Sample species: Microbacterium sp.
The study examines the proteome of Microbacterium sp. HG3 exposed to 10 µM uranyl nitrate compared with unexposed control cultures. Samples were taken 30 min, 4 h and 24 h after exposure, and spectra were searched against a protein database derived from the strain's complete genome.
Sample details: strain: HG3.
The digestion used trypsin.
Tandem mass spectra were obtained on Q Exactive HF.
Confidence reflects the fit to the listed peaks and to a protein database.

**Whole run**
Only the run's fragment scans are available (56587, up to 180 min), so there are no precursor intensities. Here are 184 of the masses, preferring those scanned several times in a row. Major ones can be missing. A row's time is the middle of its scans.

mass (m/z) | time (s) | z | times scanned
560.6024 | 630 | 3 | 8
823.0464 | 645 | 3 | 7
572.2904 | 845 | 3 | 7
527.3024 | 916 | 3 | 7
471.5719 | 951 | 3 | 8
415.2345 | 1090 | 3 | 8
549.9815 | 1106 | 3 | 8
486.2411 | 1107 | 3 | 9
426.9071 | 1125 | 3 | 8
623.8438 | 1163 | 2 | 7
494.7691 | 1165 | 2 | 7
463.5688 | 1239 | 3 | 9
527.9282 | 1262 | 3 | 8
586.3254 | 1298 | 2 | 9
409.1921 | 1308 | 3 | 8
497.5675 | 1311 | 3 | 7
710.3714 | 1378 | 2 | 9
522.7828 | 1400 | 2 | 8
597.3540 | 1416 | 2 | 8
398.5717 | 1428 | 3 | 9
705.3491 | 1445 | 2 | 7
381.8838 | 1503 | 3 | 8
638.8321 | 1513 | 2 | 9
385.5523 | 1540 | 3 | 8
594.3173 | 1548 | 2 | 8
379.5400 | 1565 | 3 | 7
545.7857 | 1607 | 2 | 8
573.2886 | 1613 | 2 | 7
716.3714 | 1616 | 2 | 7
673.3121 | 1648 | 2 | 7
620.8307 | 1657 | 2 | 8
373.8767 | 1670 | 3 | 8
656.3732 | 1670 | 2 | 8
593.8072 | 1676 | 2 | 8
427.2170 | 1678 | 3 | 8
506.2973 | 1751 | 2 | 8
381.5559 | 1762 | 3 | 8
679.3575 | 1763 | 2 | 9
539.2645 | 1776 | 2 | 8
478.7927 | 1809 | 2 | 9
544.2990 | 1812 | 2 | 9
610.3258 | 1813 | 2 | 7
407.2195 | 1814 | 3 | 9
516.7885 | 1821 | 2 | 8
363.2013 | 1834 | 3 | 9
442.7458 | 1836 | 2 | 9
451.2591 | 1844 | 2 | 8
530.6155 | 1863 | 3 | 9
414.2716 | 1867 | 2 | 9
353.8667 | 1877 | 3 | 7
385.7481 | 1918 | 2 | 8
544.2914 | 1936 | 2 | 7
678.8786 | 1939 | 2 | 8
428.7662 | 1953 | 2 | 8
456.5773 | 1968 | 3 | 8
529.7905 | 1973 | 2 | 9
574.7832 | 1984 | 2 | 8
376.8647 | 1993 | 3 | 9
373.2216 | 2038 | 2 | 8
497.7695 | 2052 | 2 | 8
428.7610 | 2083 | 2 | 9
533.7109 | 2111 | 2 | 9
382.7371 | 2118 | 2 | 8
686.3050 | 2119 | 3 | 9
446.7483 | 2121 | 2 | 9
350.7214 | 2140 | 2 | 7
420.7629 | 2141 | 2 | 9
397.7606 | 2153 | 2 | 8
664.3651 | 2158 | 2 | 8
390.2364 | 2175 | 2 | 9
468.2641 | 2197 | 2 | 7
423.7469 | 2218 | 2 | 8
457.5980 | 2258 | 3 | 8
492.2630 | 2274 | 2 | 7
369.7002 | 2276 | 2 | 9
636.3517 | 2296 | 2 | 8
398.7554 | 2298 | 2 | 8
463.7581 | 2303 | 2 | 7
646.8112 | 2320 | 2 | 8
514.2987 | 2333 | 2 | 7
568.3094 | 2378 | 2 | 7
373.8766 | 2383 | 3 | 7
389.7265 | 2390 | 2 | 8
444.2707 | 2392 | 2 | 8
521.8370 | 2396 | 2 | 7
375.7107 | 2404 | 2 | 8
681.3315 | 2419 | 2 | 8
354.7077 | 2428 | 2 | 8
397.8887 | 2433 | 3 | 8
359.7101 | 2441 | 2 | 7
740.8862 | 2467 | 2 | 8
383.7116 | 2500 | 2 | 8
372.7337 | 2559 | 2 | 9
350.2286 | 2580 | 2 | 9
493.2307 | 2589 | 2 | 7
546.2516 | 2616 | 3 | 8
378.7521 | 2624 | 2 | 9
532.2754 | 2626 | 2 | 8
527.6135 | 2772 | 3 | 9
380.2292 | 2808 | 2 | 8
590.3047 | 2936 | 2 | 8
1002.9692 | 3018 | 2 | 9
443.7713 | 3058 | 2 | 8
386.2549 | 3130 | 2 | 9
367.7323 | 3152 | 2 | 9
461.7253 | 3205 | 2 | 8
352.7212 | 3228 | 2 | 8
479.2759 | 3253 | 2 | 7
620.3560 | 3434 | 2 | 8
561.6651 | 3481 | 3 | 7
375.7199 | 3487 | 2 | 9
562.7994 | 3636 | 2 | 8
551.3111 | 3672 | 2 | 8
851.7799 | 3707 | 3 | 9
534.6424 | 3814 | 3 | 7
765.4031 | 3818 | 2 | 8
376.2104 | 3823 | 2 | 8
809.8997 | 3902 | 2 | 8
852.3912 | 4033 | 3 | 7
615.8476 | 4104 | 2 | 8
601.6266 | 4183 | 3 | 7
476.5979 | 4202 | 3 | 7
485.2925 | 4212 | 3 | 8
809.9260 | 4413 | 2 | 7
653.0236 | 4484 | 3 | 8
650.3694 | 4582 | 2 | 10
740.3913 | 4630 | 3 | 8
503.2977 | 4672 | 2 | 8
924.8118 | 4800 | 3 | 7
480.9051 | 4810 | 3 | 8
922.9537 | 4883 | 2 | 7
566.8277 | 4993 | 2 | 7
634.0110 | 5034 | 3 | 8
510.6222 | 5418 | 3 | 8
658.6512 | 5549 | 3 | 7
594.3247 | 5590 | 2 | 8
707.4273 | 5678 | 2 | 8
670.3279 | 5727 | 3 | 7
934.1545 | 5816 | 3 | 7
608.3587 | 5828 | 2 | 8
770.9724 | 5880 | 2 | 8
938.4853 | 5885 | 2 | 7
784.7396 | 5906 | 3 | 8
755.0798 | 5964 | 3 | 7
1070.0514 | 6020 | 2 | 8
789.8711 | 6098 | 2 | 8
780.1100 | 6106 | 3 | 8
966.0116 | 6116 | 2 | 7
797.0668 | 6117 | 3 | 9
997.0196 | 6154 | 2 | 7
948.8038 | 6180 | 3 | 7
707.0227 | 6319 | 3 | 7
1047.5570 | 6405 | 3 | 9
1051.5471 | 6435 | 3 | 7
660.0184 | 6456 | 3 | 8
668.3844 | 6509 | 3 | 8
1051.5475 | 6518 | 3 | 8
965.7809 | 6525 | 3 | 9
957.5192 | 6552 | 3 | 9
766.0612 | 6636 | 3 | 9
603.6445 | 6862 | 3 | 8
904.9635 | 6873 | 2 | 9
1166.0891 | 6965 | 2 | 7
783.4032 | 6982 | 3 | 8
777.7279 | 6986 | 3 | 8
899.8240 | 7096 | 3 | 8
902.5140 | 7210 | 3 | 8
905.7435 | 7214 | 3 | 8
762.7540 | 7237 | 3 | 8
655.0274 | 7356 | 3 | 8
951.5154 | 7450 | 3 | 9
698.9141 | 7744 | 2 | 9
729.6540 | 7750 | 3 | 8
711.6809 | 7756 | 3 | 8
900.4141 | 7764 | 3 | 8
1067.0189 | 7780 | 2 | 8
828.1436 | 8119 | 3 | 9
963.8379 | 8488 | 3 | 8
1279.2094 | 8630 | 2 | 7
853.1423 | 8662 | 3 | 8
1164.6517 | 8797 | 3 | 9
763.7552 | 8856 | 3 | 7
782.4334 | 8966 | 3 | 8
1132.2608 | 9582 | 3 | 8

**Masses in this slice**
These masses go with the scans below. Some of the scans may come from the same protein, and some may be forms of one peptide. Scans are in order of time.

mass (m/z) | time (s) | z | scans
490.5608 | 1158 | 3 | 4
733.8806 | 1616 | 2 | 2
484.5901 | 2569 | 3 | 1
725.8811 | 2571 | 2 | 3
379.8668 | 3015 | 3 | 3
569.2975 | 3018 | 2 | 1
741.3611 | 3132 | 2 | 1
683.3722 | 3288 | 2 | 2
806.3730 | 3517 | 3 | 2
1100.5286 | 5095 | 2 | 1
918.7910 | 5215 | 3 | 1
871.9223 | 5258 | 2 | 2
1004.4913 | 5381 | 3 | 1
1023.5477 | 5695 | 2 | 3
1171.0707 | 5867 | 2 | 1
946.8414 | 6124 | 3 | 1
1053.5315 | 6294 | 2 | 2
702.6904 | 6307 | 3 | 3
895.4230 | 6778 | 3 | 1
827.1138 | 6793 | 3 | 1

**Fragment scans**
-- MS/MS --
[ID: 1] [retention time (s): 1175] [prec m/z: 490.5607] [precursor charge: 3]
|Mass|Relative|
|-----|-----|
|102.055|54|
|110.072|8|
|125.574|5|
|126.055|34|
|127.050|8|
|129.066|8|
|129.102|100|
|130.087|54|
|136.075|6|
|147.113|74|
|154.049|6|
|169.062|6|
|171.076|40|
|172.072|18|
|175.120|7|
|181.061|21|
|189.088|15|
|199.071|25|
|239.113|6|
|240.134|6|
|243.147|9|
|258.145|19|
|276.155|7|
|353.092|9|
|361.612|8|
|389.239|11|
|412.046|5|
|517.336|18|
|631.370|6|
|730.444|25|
Best match: no peptide assigned

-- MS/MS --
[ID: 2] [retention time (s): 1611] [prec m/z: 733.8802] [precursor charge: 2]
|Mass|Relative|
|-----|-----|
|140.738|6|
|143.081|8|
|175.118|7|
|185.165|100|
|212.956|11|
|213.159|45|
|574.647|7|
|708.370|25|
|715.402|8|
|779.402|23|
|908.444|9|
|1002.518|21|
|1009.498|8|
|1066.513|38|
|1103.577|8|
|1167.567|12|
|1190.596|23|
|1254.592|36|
Best match: LVSTGTEATM[Oxidation]TAIR
Confidence: secure, 99%
Annotation: 175.12 -> y1+; 185.17 -> a2+; 213.16 -> b2+; 708.37 -> y6+; 715.40 -> y7-CH4SO+; 779.40 -> y7+; 908.44 -> y8+; 1002.52 -> y10-CH4SO+; 1009.50 -> y9+; 1066.51 -> y10+; 1167.57 -> y11+; 1190.60 -> y12-CH4SO+; 1254.59 -> y12+

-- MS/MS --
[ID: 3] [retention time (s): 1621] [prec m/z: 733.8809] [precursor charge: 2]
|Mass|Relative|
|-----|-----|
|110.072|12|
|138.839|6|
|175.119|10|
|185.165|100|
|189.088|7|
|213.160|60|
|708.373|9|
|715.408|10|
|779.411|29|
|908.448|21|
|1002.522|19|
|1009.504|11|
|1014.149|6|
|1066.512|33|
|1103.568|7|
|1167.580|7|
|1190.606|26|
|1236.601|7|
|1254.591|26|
The same precursor as scan 2 and at about the same time. Recurring here: that scan's y1+, y6+, y7+, y8+, y9+, y10+, y11+ and y12+.
Best match: LVSTGTEATM[Oxidation]TAIR
Confidence: secure, 99%
Annotation: 175.12 -> y1+; 185.17 -> a2+; 189.09 -> internal-ST; 213.16 -> b2+; 708.37 -> y6+; 715.41 -> y7-CH4SO+; 779.41 -> y7+; 908.45 -> y8+; 1002.52 -> y10-CH4SO+; 1009.50 -> y9+; 1066.51 -> y10+; 1103.57 -> y11-CH4SO+; 1167.58 -> y11+; 1190.61 -> y12-CH4SO+; 1236.60 -> y12-H2O+; 1254.59 -> y12+

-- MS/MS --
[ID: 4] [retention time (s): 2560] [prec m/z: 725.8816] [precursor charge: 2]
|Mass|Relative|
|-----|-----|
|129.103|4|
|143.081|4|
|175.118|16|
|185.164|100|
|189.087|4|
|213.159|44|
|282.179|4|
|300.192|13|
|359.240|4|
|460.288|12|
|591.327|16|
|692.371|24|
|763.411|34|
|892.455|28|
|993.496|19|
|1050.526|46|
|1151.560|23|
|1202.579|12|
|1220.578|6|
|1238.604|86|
Against scan 2, the neutral mass is about 16.00 Da lighter. Shared peaks include scan 2's b2+ and y1+. Shifted by that mass: scan 2's y6+ to 692.37, y7+ to 763.41, y8+ to 892.46, y9+ to 993.50, y10+ to 1050.53.
Best match: LVSTGTEATMTAIR
Confidence: secure, 99%
Annotation: 175.12 -> y1+; 185.16 -> a2+; 189.09 -> internal-ST; 213.16 -> b2+; 282.18 -> b3-H2O+; 300.19 -> b3+; 359.24 -> y3+; 460.29 -> y4+; 591.33 -> y5+; 692.37 -> y6+; 763.41 -> y7+; 892.46 -> y8+; 993.50 -> y9+; 1050.53 -> y10+; 1151.56 -> y11+; 1220.58 -> y12-H2O+; 1238.60 -> y12+

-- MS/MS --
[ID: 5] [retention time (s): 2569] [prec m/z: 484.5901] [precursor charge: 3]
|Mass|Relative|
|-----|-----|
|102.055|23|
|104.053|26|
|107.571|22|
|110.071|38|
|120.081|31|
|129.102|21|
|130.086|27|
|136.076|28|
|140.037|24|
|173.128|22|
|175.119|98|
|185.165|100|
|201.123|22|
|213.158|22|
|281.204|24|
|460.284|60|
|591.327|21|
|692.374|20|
Best match: LVSTGTEATMTAIR picked at isotope +1
Confidence: probable, 90%
Annotation: 102.06 -> E immonium; 104.05 -> M immonium; 175.12 -> y1+; 185.17 -> a2+; 213.16 -> b2+; 460.28 -> y4+; 591.33 -> y5+; 692.37 -> y6+

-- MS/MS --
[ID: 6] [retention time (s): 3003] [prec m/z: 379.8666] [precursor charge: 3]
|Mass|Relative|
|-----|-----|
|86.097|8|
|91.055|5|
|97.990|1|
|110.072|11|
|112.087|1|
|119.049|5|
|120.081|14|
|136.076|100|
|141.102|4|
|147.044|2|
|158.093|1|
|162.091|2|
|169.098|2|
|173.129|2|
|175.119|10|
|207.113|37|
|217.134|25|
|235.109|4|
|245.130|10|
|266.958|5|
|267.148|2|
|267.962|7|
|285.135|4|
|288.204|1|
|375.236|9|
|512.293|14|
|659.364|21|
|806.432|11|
Best match: YAPFFHSLR
Confidence: secure, 99%
Annotation: 86.10 -> L/I immonium; 110.07 -> H immonium; 112.09 -> R-NH3 immonium; 120.08 -> F immonium; 136.08 -> Y immonium; 141.10 -> internal-AP-CO; 158.09 -> y1-NH3+; 169.10 -> internal-AP; 175.12 -> y1+; 207.11 -> a2+; 217.13 -> internal-PF-CO; 235.11 -> b2+; 245.13 -> internal-PF; 285.14 -> internal-FH; 288.20 -> y2+; 375.24 -> y3+; 512.29 -> y4+; 659.36 -> y5+; 806.43 -> y6+

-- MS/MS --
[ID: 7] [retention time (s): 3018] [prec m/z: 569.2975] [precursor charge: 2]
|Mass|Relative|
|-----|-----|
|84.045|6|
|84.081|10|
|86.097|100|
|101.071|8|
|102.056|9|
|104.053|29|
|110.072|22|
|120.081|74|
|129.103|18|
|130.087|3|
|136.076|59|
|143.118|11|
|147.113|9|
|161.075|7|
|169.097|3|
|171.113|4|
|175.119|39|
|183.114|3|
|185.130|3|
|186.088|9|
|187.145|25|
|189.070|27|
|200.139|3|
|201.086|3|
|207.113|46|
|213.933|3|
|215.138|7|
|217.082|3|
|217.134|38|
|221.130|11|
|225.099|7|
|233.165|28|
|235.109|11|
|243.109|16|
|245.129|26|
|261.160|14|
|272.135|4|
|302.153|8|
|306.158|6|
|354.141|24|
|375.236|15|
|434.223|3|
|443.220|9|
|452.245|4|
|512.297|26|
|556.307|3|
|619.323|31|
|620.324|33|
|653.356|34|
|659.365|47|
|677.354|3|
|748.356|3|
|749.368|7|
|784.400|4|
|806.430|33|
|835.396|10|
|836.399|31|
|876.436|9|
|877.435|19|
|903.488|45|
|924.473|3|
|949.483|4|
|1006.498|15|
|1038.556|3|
Same neutral mass as scan 6, at another charge and at about the same time. The peaks in common include that scan's b2+, y1+, y3+, y4+, y5+ and y6+.
Best match: YAPFFHSLR
Confidence: secure, 99%
Annotation: 86.10 -> L/I immonium; 110.07 -> H immonium; 120.08 -> F immonium; 136.08 -> Y immonium; 169.10 -> internal-AP; 175.12 -> y1+; 207.11 -> a2+; 217.13 -> internal-PF-CO; 225.10 -> internal-HS; 235.11 -> b2+; 245.13 -> internal-PF; 375.24 -> y3+; 452.25 -> y7++; 512.30 -> y4+; 659.37 -> y5+; 806.43 -> y6+; 903.49 -> y7+

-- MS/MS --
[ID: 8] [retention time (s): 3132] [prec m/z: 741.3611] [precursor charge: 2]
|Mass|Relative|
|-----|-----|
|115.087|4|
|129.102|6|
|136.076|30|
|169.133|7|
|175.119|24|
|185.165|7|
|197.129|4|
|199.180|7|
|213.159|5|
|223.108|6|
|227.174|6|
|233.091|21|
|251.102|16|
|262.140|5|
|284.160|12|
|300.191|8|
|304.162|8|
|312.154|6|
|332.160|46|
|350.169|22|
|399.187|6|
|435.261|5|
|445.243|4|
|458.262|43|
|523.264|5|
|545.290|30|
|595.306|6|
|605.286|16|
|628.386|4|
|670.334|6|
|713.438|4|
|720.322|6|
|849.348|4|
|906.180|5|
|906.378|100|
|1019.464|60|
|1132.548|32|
Best match: YSVLLGEDTAEER
Confidence: secure, 99%
Annotation: 136.08 -> Y immonium; 175.12 -> y1+; 185.17 -> internal-VL-CO; 199.18 -> internal-LL-CO; 213.16 -> internal-VL; 223.11 -> a2+; 227.17 -> internal-LL; 233.09 -> b2-H2O+; 251.10 -> b2+; 300.19 -> internal-SVL; 304.16 -> y2+; 332.16 -> b3-H2O+; 350.17 -> b3+; 445.24 -> b4-H2O+; 605.29 -> y5+; 720.32 -> y6+; 849.35 -> y7+; 906.38 -> y8+; 1019.46 -> y9+; 1132.55 -> y10+

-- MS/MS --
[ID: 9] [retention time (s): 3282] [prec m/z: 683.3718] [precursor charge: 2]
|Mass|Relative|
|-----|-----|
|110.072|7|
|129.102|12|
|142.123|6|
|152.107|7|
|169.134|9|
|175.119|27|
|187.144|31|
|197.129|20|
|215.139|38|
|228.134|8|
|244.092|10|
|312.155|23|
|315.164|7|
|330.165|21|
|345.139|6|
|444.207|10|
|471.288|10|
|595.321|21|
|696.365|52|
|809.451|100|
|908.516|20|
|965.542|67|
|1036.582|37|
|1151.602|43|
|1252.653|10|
Best match: LTDAGVITGYTVR
Confidence: secure, 99%
Annotation: 175.12 -> y1+; 187.14 -> a2+; 197.13 -> b2-H2O+; 215.14 -> b2+; 228.13 -> internal-AGV; 244.09 -> internal-DAG; 312.16 -> b3-H2O+; 330.17 -> b3+; 345.14 -> internal-TDAG; 595.32 -> y5+; 696.37 -> y6+; 809.45 -> y7+; 908.52 -> y8+; 965.54 -> y9+; 1036.58 -> y10+; 1151.60 -> y11+; 1252.65 -> y12+

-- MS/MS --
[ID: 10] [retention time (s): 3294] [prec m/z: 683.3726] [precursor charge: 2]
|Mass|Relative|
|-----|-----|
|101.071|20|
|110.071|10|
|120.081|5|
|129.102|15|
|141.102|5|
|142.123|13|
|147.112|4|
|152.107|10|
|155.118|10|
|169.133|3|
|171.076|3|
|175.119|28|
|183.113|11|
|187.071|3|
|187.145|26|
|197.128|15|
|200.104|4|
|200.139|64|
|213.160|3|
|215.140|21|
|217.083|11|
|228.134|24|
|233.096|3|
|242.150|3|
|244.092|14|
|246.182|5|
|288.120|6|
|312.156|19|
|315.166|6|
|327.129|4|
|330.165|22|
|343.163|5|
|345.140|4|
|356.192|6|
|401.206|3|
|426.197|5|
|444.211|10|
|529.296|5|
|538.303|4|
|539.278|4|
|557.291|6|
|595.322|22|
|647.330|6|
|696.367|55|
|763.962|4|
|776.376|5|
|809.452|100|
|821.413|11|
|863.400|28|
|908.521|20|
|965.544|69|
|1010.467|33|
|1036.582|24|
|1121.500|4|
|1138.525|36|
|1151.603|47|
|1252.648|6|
The same precursor as scan 9 and at about the same time. Recurring here: that scan's y5+, y6+, y7+, y8+, y9+, y10+, y11+ and y12+.
Best match: LTDAGVITGYTVR
Confidence: secure, 99%
Annotation: 175.12 -> y1+; 187.07 -> internal-DA; 187.15 -> a2+; 197.13 -> b2-H2O+; 213.16 -> internal-VI; 215.14 -> b2+; 217.08 -> internal-TD; 244.09 -> internal-DAG; 288.12 -> internal-TDA; 312.16 -> b3-H2O+; 330.17 -> b3+; 343.16 -> internal-DAGV; 345.14 -> internal-TDAG; 401.21 -> b4+; 529.30 -> a6+; 538.30 -> y4+; 539.28 -> b6-H2O+; 557.29 -> b6+; 595.32 -> y5+; 696.37 -> y6+; 809.45 -> y7+; 908.52 -> y8+; 965.54 -> y9+; 1036.58 -> y10+; 1151.60 -> y11+; 1252.65 -> y12+
Another precursor seems to contribute: NIQFSEAQWSR, charge 2, m/z 683.33; its peaks: 228.13 -> b2+; 356.19 -> b3+; 647.33 -> y5+; 863.40 -> y7+; 1010.47 -> y8+; 1138.53 -> y9+

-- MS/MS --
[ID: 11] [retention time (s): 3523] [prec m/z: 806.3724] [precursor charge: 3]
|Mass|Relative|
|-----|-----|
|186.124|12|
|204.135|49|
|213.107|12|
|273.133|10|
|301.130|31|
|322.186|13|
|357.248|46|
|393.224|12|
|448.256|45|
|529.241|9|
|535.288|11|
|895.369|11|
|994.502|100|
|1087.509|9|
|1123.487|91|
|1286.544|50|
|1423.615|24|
Best match: RAGAESC[Carbamidomethyl]YIDYHPSFGASPFGK
Confidence: probable, 90%
Annotation: 186.12 -> y2-H2O+; 204.14 -> y2+; 273.13 -> internal-YH-CO; 301.13 -> internal-YH; 448.26 -> y4+; 529.24 -> internal-IDYH; 535.29 -> y5+; 895.37 -> b8+; 994.50 -> y10+; 1123.49 -> b10+; 1286.54 -> b11+; 1423.62 -> b12+

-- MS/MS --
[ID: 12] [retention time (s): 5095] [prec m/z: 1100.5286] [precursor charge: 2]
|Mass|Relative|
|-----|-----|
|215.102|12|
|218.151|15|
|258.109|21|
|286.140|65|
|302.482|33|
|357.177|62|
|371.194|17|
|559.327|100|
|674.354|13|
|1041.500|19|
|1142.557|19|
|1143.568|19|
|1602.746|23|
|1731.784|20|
Best match: VDAAIESGSEVTGFYDPMIAK
Confidence: probable, 90%
Annotation: 215.10 -> b2+; 218.15 -> y2+; 258.11 -> internal-DAA; 286.14 -> b3+; 357.18 -> b4+; 371.19 -> internal-DAAI; 559.33 -> y5+; 674.35 -> y6+; 1041.50 -> y9+; 1142.56 -> y10+; 1143.57 -> y10+ isotope

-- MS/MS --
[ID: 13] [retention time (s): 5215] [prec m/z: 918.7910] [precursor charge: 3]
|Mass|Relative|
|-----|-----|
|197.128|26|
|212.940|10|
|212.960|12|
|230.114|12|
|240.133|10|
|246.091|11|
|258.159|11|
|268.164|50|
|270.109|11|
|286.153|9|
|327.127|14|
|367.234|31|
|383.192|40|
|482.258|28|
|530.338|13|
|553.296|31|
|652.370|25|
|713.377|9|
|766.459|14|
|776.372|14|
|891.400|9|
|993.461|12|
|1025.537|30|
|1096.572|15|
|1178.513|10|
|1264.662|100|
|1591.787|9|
Best match: unassigned

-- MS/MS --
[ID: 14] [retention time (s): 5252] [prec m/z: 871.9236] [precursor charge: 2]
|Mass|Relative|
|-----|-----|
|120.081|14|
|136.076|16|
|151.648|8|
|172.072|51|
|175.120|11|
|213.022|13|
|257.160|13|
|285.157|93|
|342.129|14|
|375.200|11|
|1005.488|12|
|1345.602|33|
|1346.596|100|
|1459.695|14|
Best match: NGILPEDWASAVDEAR
Confidence: probable, 90%
Annotation: 172.07 -> b2+; 175.12 -> y1+; 257.16 -> a3+; 285.16 -> b3+; 342.13 -> internal-PED; 375.20 -> y3+; 1345.60 -> y12+

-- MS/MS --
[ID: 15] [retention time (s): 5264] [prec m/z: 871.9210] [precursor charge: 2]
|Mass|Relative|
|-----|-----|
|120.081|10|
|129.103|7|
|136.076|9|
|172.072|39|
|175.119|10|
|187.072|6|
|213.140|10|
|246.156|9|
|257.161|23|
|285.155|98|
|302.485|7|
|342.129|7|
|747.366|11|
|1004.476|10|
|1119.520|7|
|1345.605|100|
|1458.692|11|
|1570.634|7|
The same precursor as scan 14 and at about the same time. The peaks in common include scan 14's b2+, b3+, y1+ and y12+.
Best match: NGILPEDWASAVDEAR
Confidence: secure, 99%
Annotation: 172.07 -> b2+; 175.12 -> y1+; 246.16 -> y2+; 257.16 -> a3+; 285.16 -> b3+; 342.13 -> internal-PED; 747.37 -> y7+; 1004.48 -> y9+; 1119.52 -> y10+; 1345.61 -> y12+; 1458.69 -> y13+

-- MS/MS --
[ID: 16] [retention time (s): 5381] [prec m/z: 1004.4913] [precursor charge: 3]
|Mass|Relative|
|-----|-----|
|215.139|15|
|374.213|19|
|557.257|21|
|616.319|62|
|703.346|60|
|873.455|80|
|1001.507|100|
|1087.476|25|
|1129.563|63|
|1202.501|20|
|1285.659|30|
Best match: AALDDAC[Carbamidomethyl]AEGIDPALELGVQGAGLSGGQAQR picked at isotope +1
Confidence: probable, 90%
Annotation: 374.21 -> y3+; 557.26 -> b6+; 616.32 -> y6+; 703.35 -> y7+; 873.46 -> y9+; 1001.51 -> y11+; 1087.48 -> b11+; 1129.56 -> y12+; 1202.50 -> b12+; 1285.66 -> y14+

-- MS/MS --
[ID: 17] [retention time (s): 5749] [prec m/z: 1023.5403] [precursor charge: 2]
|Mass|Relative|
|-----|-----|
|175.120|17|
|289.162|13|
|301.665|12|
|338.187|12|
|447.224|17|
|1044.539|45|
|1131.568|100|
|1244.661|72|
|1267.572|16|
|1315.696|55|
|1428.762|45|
Best match: TSALSSALALSGGAAEIVSAGGR
Confidence: probable, 90%
Annotation: 175.12 -> y1+; 289.16 -> y3+; 447.22 -> y5+; 1044.54 -> y12+; 1131.57 -> y13+; 1244.66 -> y14+; 1315.70 -> y15+; 1428.76 -> y16+

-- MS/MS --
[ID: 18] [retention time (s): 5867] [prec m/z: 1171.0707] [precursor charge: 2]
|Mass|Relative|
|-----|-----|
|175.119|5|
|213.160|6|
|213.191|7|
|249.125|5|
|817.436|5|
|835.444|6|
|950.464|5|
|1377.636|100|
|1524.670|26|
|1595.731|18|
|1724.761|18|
Best match: LVFTGVEAFPASGDDSEMTVLR
Confidence: probable, 90%
Annotation: 175.12 -> y1+; 213.16 -> b2+; 249.13 -> internal-FT; 817.44 -> b8+; 835.44 -> y7+; 950.46 -> y8+; 1377.64 -> y13+; 1524.67 -> y14+; 1595.73 -> y15+; 1724.76 -> y16+

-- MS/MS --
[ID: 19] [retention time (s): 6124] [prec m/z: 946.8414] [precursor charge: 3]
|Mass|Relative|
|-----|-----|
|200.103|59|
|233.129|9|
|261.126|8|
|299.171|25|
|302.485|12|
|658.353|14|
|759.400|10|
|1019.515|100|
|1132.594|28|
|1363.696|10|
Best match: AQVVAYLIHSPALLDDLPYTPEGVTR
Confidence: uncertain, 60%
Also possible: anything else (uncertain, 40%)
Annotation: 200.10 -> b2+; 233.13 -> internal-PY-CO; 261.13 -> internal-PY; 299.17 -> b3+; 658.35 -> y6+; 759.40 -> y7+; 1019.52 -> y9+; 1132.59 -> y10+

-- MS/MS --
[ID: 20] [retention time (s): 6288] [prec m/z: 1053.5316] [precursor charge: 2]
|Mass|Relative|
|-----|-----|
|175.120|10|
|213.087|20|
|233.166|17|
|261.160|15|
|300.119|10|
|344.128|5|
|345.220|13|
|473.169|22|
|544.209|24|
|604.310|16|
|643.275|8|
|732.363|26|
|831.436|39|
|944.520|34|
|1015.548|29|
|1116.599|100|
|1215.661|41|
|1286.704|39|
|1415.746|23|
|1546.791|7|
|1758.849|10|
Best match: FLSPDMEAVTALVQSGDVAR
Confidence: secure, 99%
Annotation: 175.12 -> y1+; 213.09 -> internal-PD; 233.17 -> a2+; 261.16 -> b2+; 300.12 -> internal-SPD; 344.13 -> internal-PDM; 345.22 -> y3+; 473.17 -> internal-PDME; 544.21 -> internal-PDMEA; 604.31 -> y6+; 643.28 -> internal-PDMEAV; 732.36 -> y7+; 831.44 -> y8+; 944.52 -> y9+; 1015.55 -> y10+; 1116.60 -> y11+; 1215.66 -> y12+; 1286.70 -> y13+; 1415.75 -> y14+; 1546.79 -> y15+; 1758.85 -> y17+

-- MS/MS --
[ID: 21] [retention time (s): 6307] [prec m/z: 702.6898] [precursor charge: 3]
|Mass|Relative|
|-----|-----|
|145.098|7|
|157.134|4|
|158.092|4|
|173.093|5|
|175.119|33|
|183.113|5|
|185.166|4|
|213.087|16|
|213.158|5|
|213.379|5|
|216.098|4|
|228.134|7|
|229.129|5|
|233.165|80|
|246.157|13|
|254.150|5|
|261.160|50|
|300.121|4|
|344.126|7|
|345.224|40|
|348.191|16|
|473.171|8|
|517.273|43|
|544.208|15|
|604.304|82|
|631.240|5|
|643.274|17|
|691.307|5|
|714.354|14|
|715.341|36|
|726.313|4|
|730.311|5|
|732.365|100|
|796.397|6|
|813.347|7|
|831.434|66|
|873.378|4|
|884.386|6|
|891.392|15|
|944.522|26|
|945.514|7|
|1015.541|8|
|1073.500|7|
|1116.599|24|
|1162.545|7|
The same neutral mass as scan 20, in a different charge state and at about the same time. Shared peaks include that scan's y1+, y3+, y6+, y7+, y8+, y9+, y10+ and y11+.
Best match: FLSPDMEAVTALVQSGDVAR
Confidence: secure, 99%
Annotation: 145.10 -> internal-TA-CO; 158.09 -> y1-NH3+; 173.09 -> internal-TA; 175.12 -> y1+; 185.17 -> internal-LV-CO; 213.09 -> internal-PD; 213.16 -> internal-LV; 216.10 -> internal-QS; 228.13 -> internal-VQ; 229.13 -> y2-NH3+; 233.17 -> a2+; 246.16 -> y2+; 261.16 -> b2+; 300.12 -> internal-SPD; 344.13 -> internal-PDM; 345.22 -> y3+; 348.19 -> b3+; 473.17 -> internal-PDME; 517.27 -> y5+; 544.21 -> internal-PDMEA; 604.30 -> y6+; 643.27 -> internal-PDMEAV; 691.31 -> b6+; 714.35 -> y7-H2O+; 715.34 -> y7-NH3+; 732.37 -> y7+; 831.43 -> y8+; 873.38 -> b8-H2O+; 891.39 -> b8+; 944.52 -> y9+; 1015.54 -> y10+; 1073.50 -> b10-H2O+; 1116.60 -> y11+; 1162.55 -> b11+

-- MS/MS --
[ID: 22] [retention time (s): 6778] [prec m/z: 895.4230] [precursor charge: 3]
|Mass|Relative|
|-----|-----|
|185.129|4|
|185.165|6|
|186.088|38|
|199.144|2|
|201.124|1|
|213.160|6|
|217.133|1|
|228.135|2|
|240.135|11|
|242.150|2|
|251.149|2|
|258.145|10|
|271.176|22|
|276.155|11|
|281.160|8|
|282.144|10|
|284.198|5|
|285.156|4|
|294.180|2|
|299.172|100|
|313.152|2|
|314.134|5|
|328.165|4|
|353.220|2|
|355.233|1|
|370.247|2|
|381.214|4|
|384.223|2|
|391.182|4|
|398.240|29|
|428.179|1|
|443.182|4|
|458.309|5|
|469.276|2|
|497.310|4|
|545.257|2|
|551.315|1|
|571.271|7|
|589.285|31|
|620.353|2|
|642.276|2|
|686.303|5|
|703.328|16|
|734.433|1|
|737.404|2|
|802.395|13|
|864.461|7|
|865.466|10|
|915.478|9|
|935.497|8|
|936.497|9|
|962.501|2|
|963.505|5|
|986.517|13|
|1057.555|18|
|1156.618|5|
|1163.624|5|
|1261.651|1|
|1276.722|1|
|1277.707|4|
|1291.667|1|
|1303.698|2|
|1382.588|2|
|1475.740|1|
Best match: no peptide assigned
A peptide near this m/z would explain some peaks: LHQQLINDPFTVLNLAGAYDVIAR, charge 3, m/z 894.49; its peaks: 251.15 -> b2+; 458.31 -> y4+; 620.35 -> b5+; 864.46 -> y8+; 935.50 -> y9+; 962.50 -> b8+

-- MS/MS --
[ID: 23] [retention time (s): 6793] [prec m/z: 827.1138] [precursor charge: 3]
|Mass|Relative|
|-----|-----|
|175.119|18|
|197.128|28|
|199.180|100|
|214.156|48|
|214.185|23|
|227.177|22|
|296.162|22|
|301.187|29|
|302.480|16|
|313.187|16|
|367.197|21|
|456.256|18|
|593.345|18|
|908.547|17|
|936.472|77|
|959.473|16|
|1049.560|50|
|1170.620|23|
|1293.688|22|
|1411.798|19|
Best match: LIAETAHAHGALMILDEVLTGFR picked at isotope +1
Confidence: uncertain, 60%
Also possible: LIAETAHAHGALMIIDEVLTGFR picked at isotope +1 (outside chance, 30%)
The I/L forms fit the peaks equally well.
Annotation, taking the likeliest candidate: 175.12 -> y1+; 199.18 -> a2+; 227.18 -> b2+; 593.35 -> y5+; 936.47 -> y8+; 1049.56 -> y9+; 1293.69 -> y11+

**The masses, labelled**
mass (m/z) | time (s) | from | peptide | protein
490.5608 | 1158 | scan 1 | unlabelled | -
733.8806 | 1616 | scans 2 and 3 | LVSTGTEATM[Oxidation]TAIR | Glutamate-1-semialdehyde 2,1-aminomutase (A0ACD4B5E0)
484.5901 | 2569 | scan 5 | LVSTGTEATMTAIR picked at isotope +1 | Glutamate-1-semialdehyde 2,1-aminomutase (A0ACD4B5E0)
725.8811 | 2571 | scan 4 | LVSTGTEATMTAIR | Glutamate-1-semialdehyde 2,1-aminomutase (A0ACD4B5E0)
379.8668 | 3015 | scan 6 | YAPFFHSLR | Glutamate-1-semialdehyde 2,1-aminomutase (A0ACD4B5E0)
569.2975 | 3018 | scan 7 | YAPFFHSLR | Glutamate-1-semialdehyde 2,1-aminomutase (A0ACD4B5E0)
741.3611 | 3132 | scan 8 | YSVLLGEDTAEER | -
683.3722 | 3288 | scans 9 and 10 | LTDAGVITGYTVR | -
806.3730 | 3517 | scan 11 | RAGAESC[Carbamidomethyl]YIDYHPSFGASPFGK | -
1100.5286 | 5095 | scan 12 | VDAAIESGSEVTGFYDPMIAK | -
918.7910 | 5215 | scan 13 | unlabelled | -
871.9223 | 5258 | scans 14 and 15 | NGILPEDWASAVDEAR | -
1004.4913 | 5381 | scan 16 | AALDDAC[Carbamidomethyl]AEGIDPALELGVQGAGLSGGQAQR picked at isotope +1 | -
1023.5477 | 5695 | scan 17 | TSALSSALALSGGAAEIVSAGGR | -
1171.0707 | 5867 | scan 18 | LVFTGVEAFPASGDDSEMTVLR | -
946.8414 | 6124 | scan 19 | AQVVAYLIHSPALLDDLPYTPEGVTR (uncertain) | -
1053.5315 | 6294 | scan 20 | FLSPDMEAVTALVQSGDVAR | -
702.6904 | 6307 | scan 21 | FLSPDMEAVTALVQSGDVAR | -
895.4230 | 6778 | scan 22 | unlabelled | -
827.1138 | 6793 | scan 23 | LIAETAHAHGALMILDEVLTGFR picked at isotope +1 (I or L uncertain) | Glutamate-1-semialdehyde 2,1-aminomutase (A0ACD4B5E0)

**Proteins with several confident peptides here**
- Scans 2, 3, 4, 5, 6, 7 and 23: 3 peptides of Glutamate-1-semialdehyde 2,1-aminomutase (NMQ05_16285, A0ACD4B5E0, Microbacterium maritypicum). These scans cover residues 117-130, 228-250 and 388-396 of its 440 residues.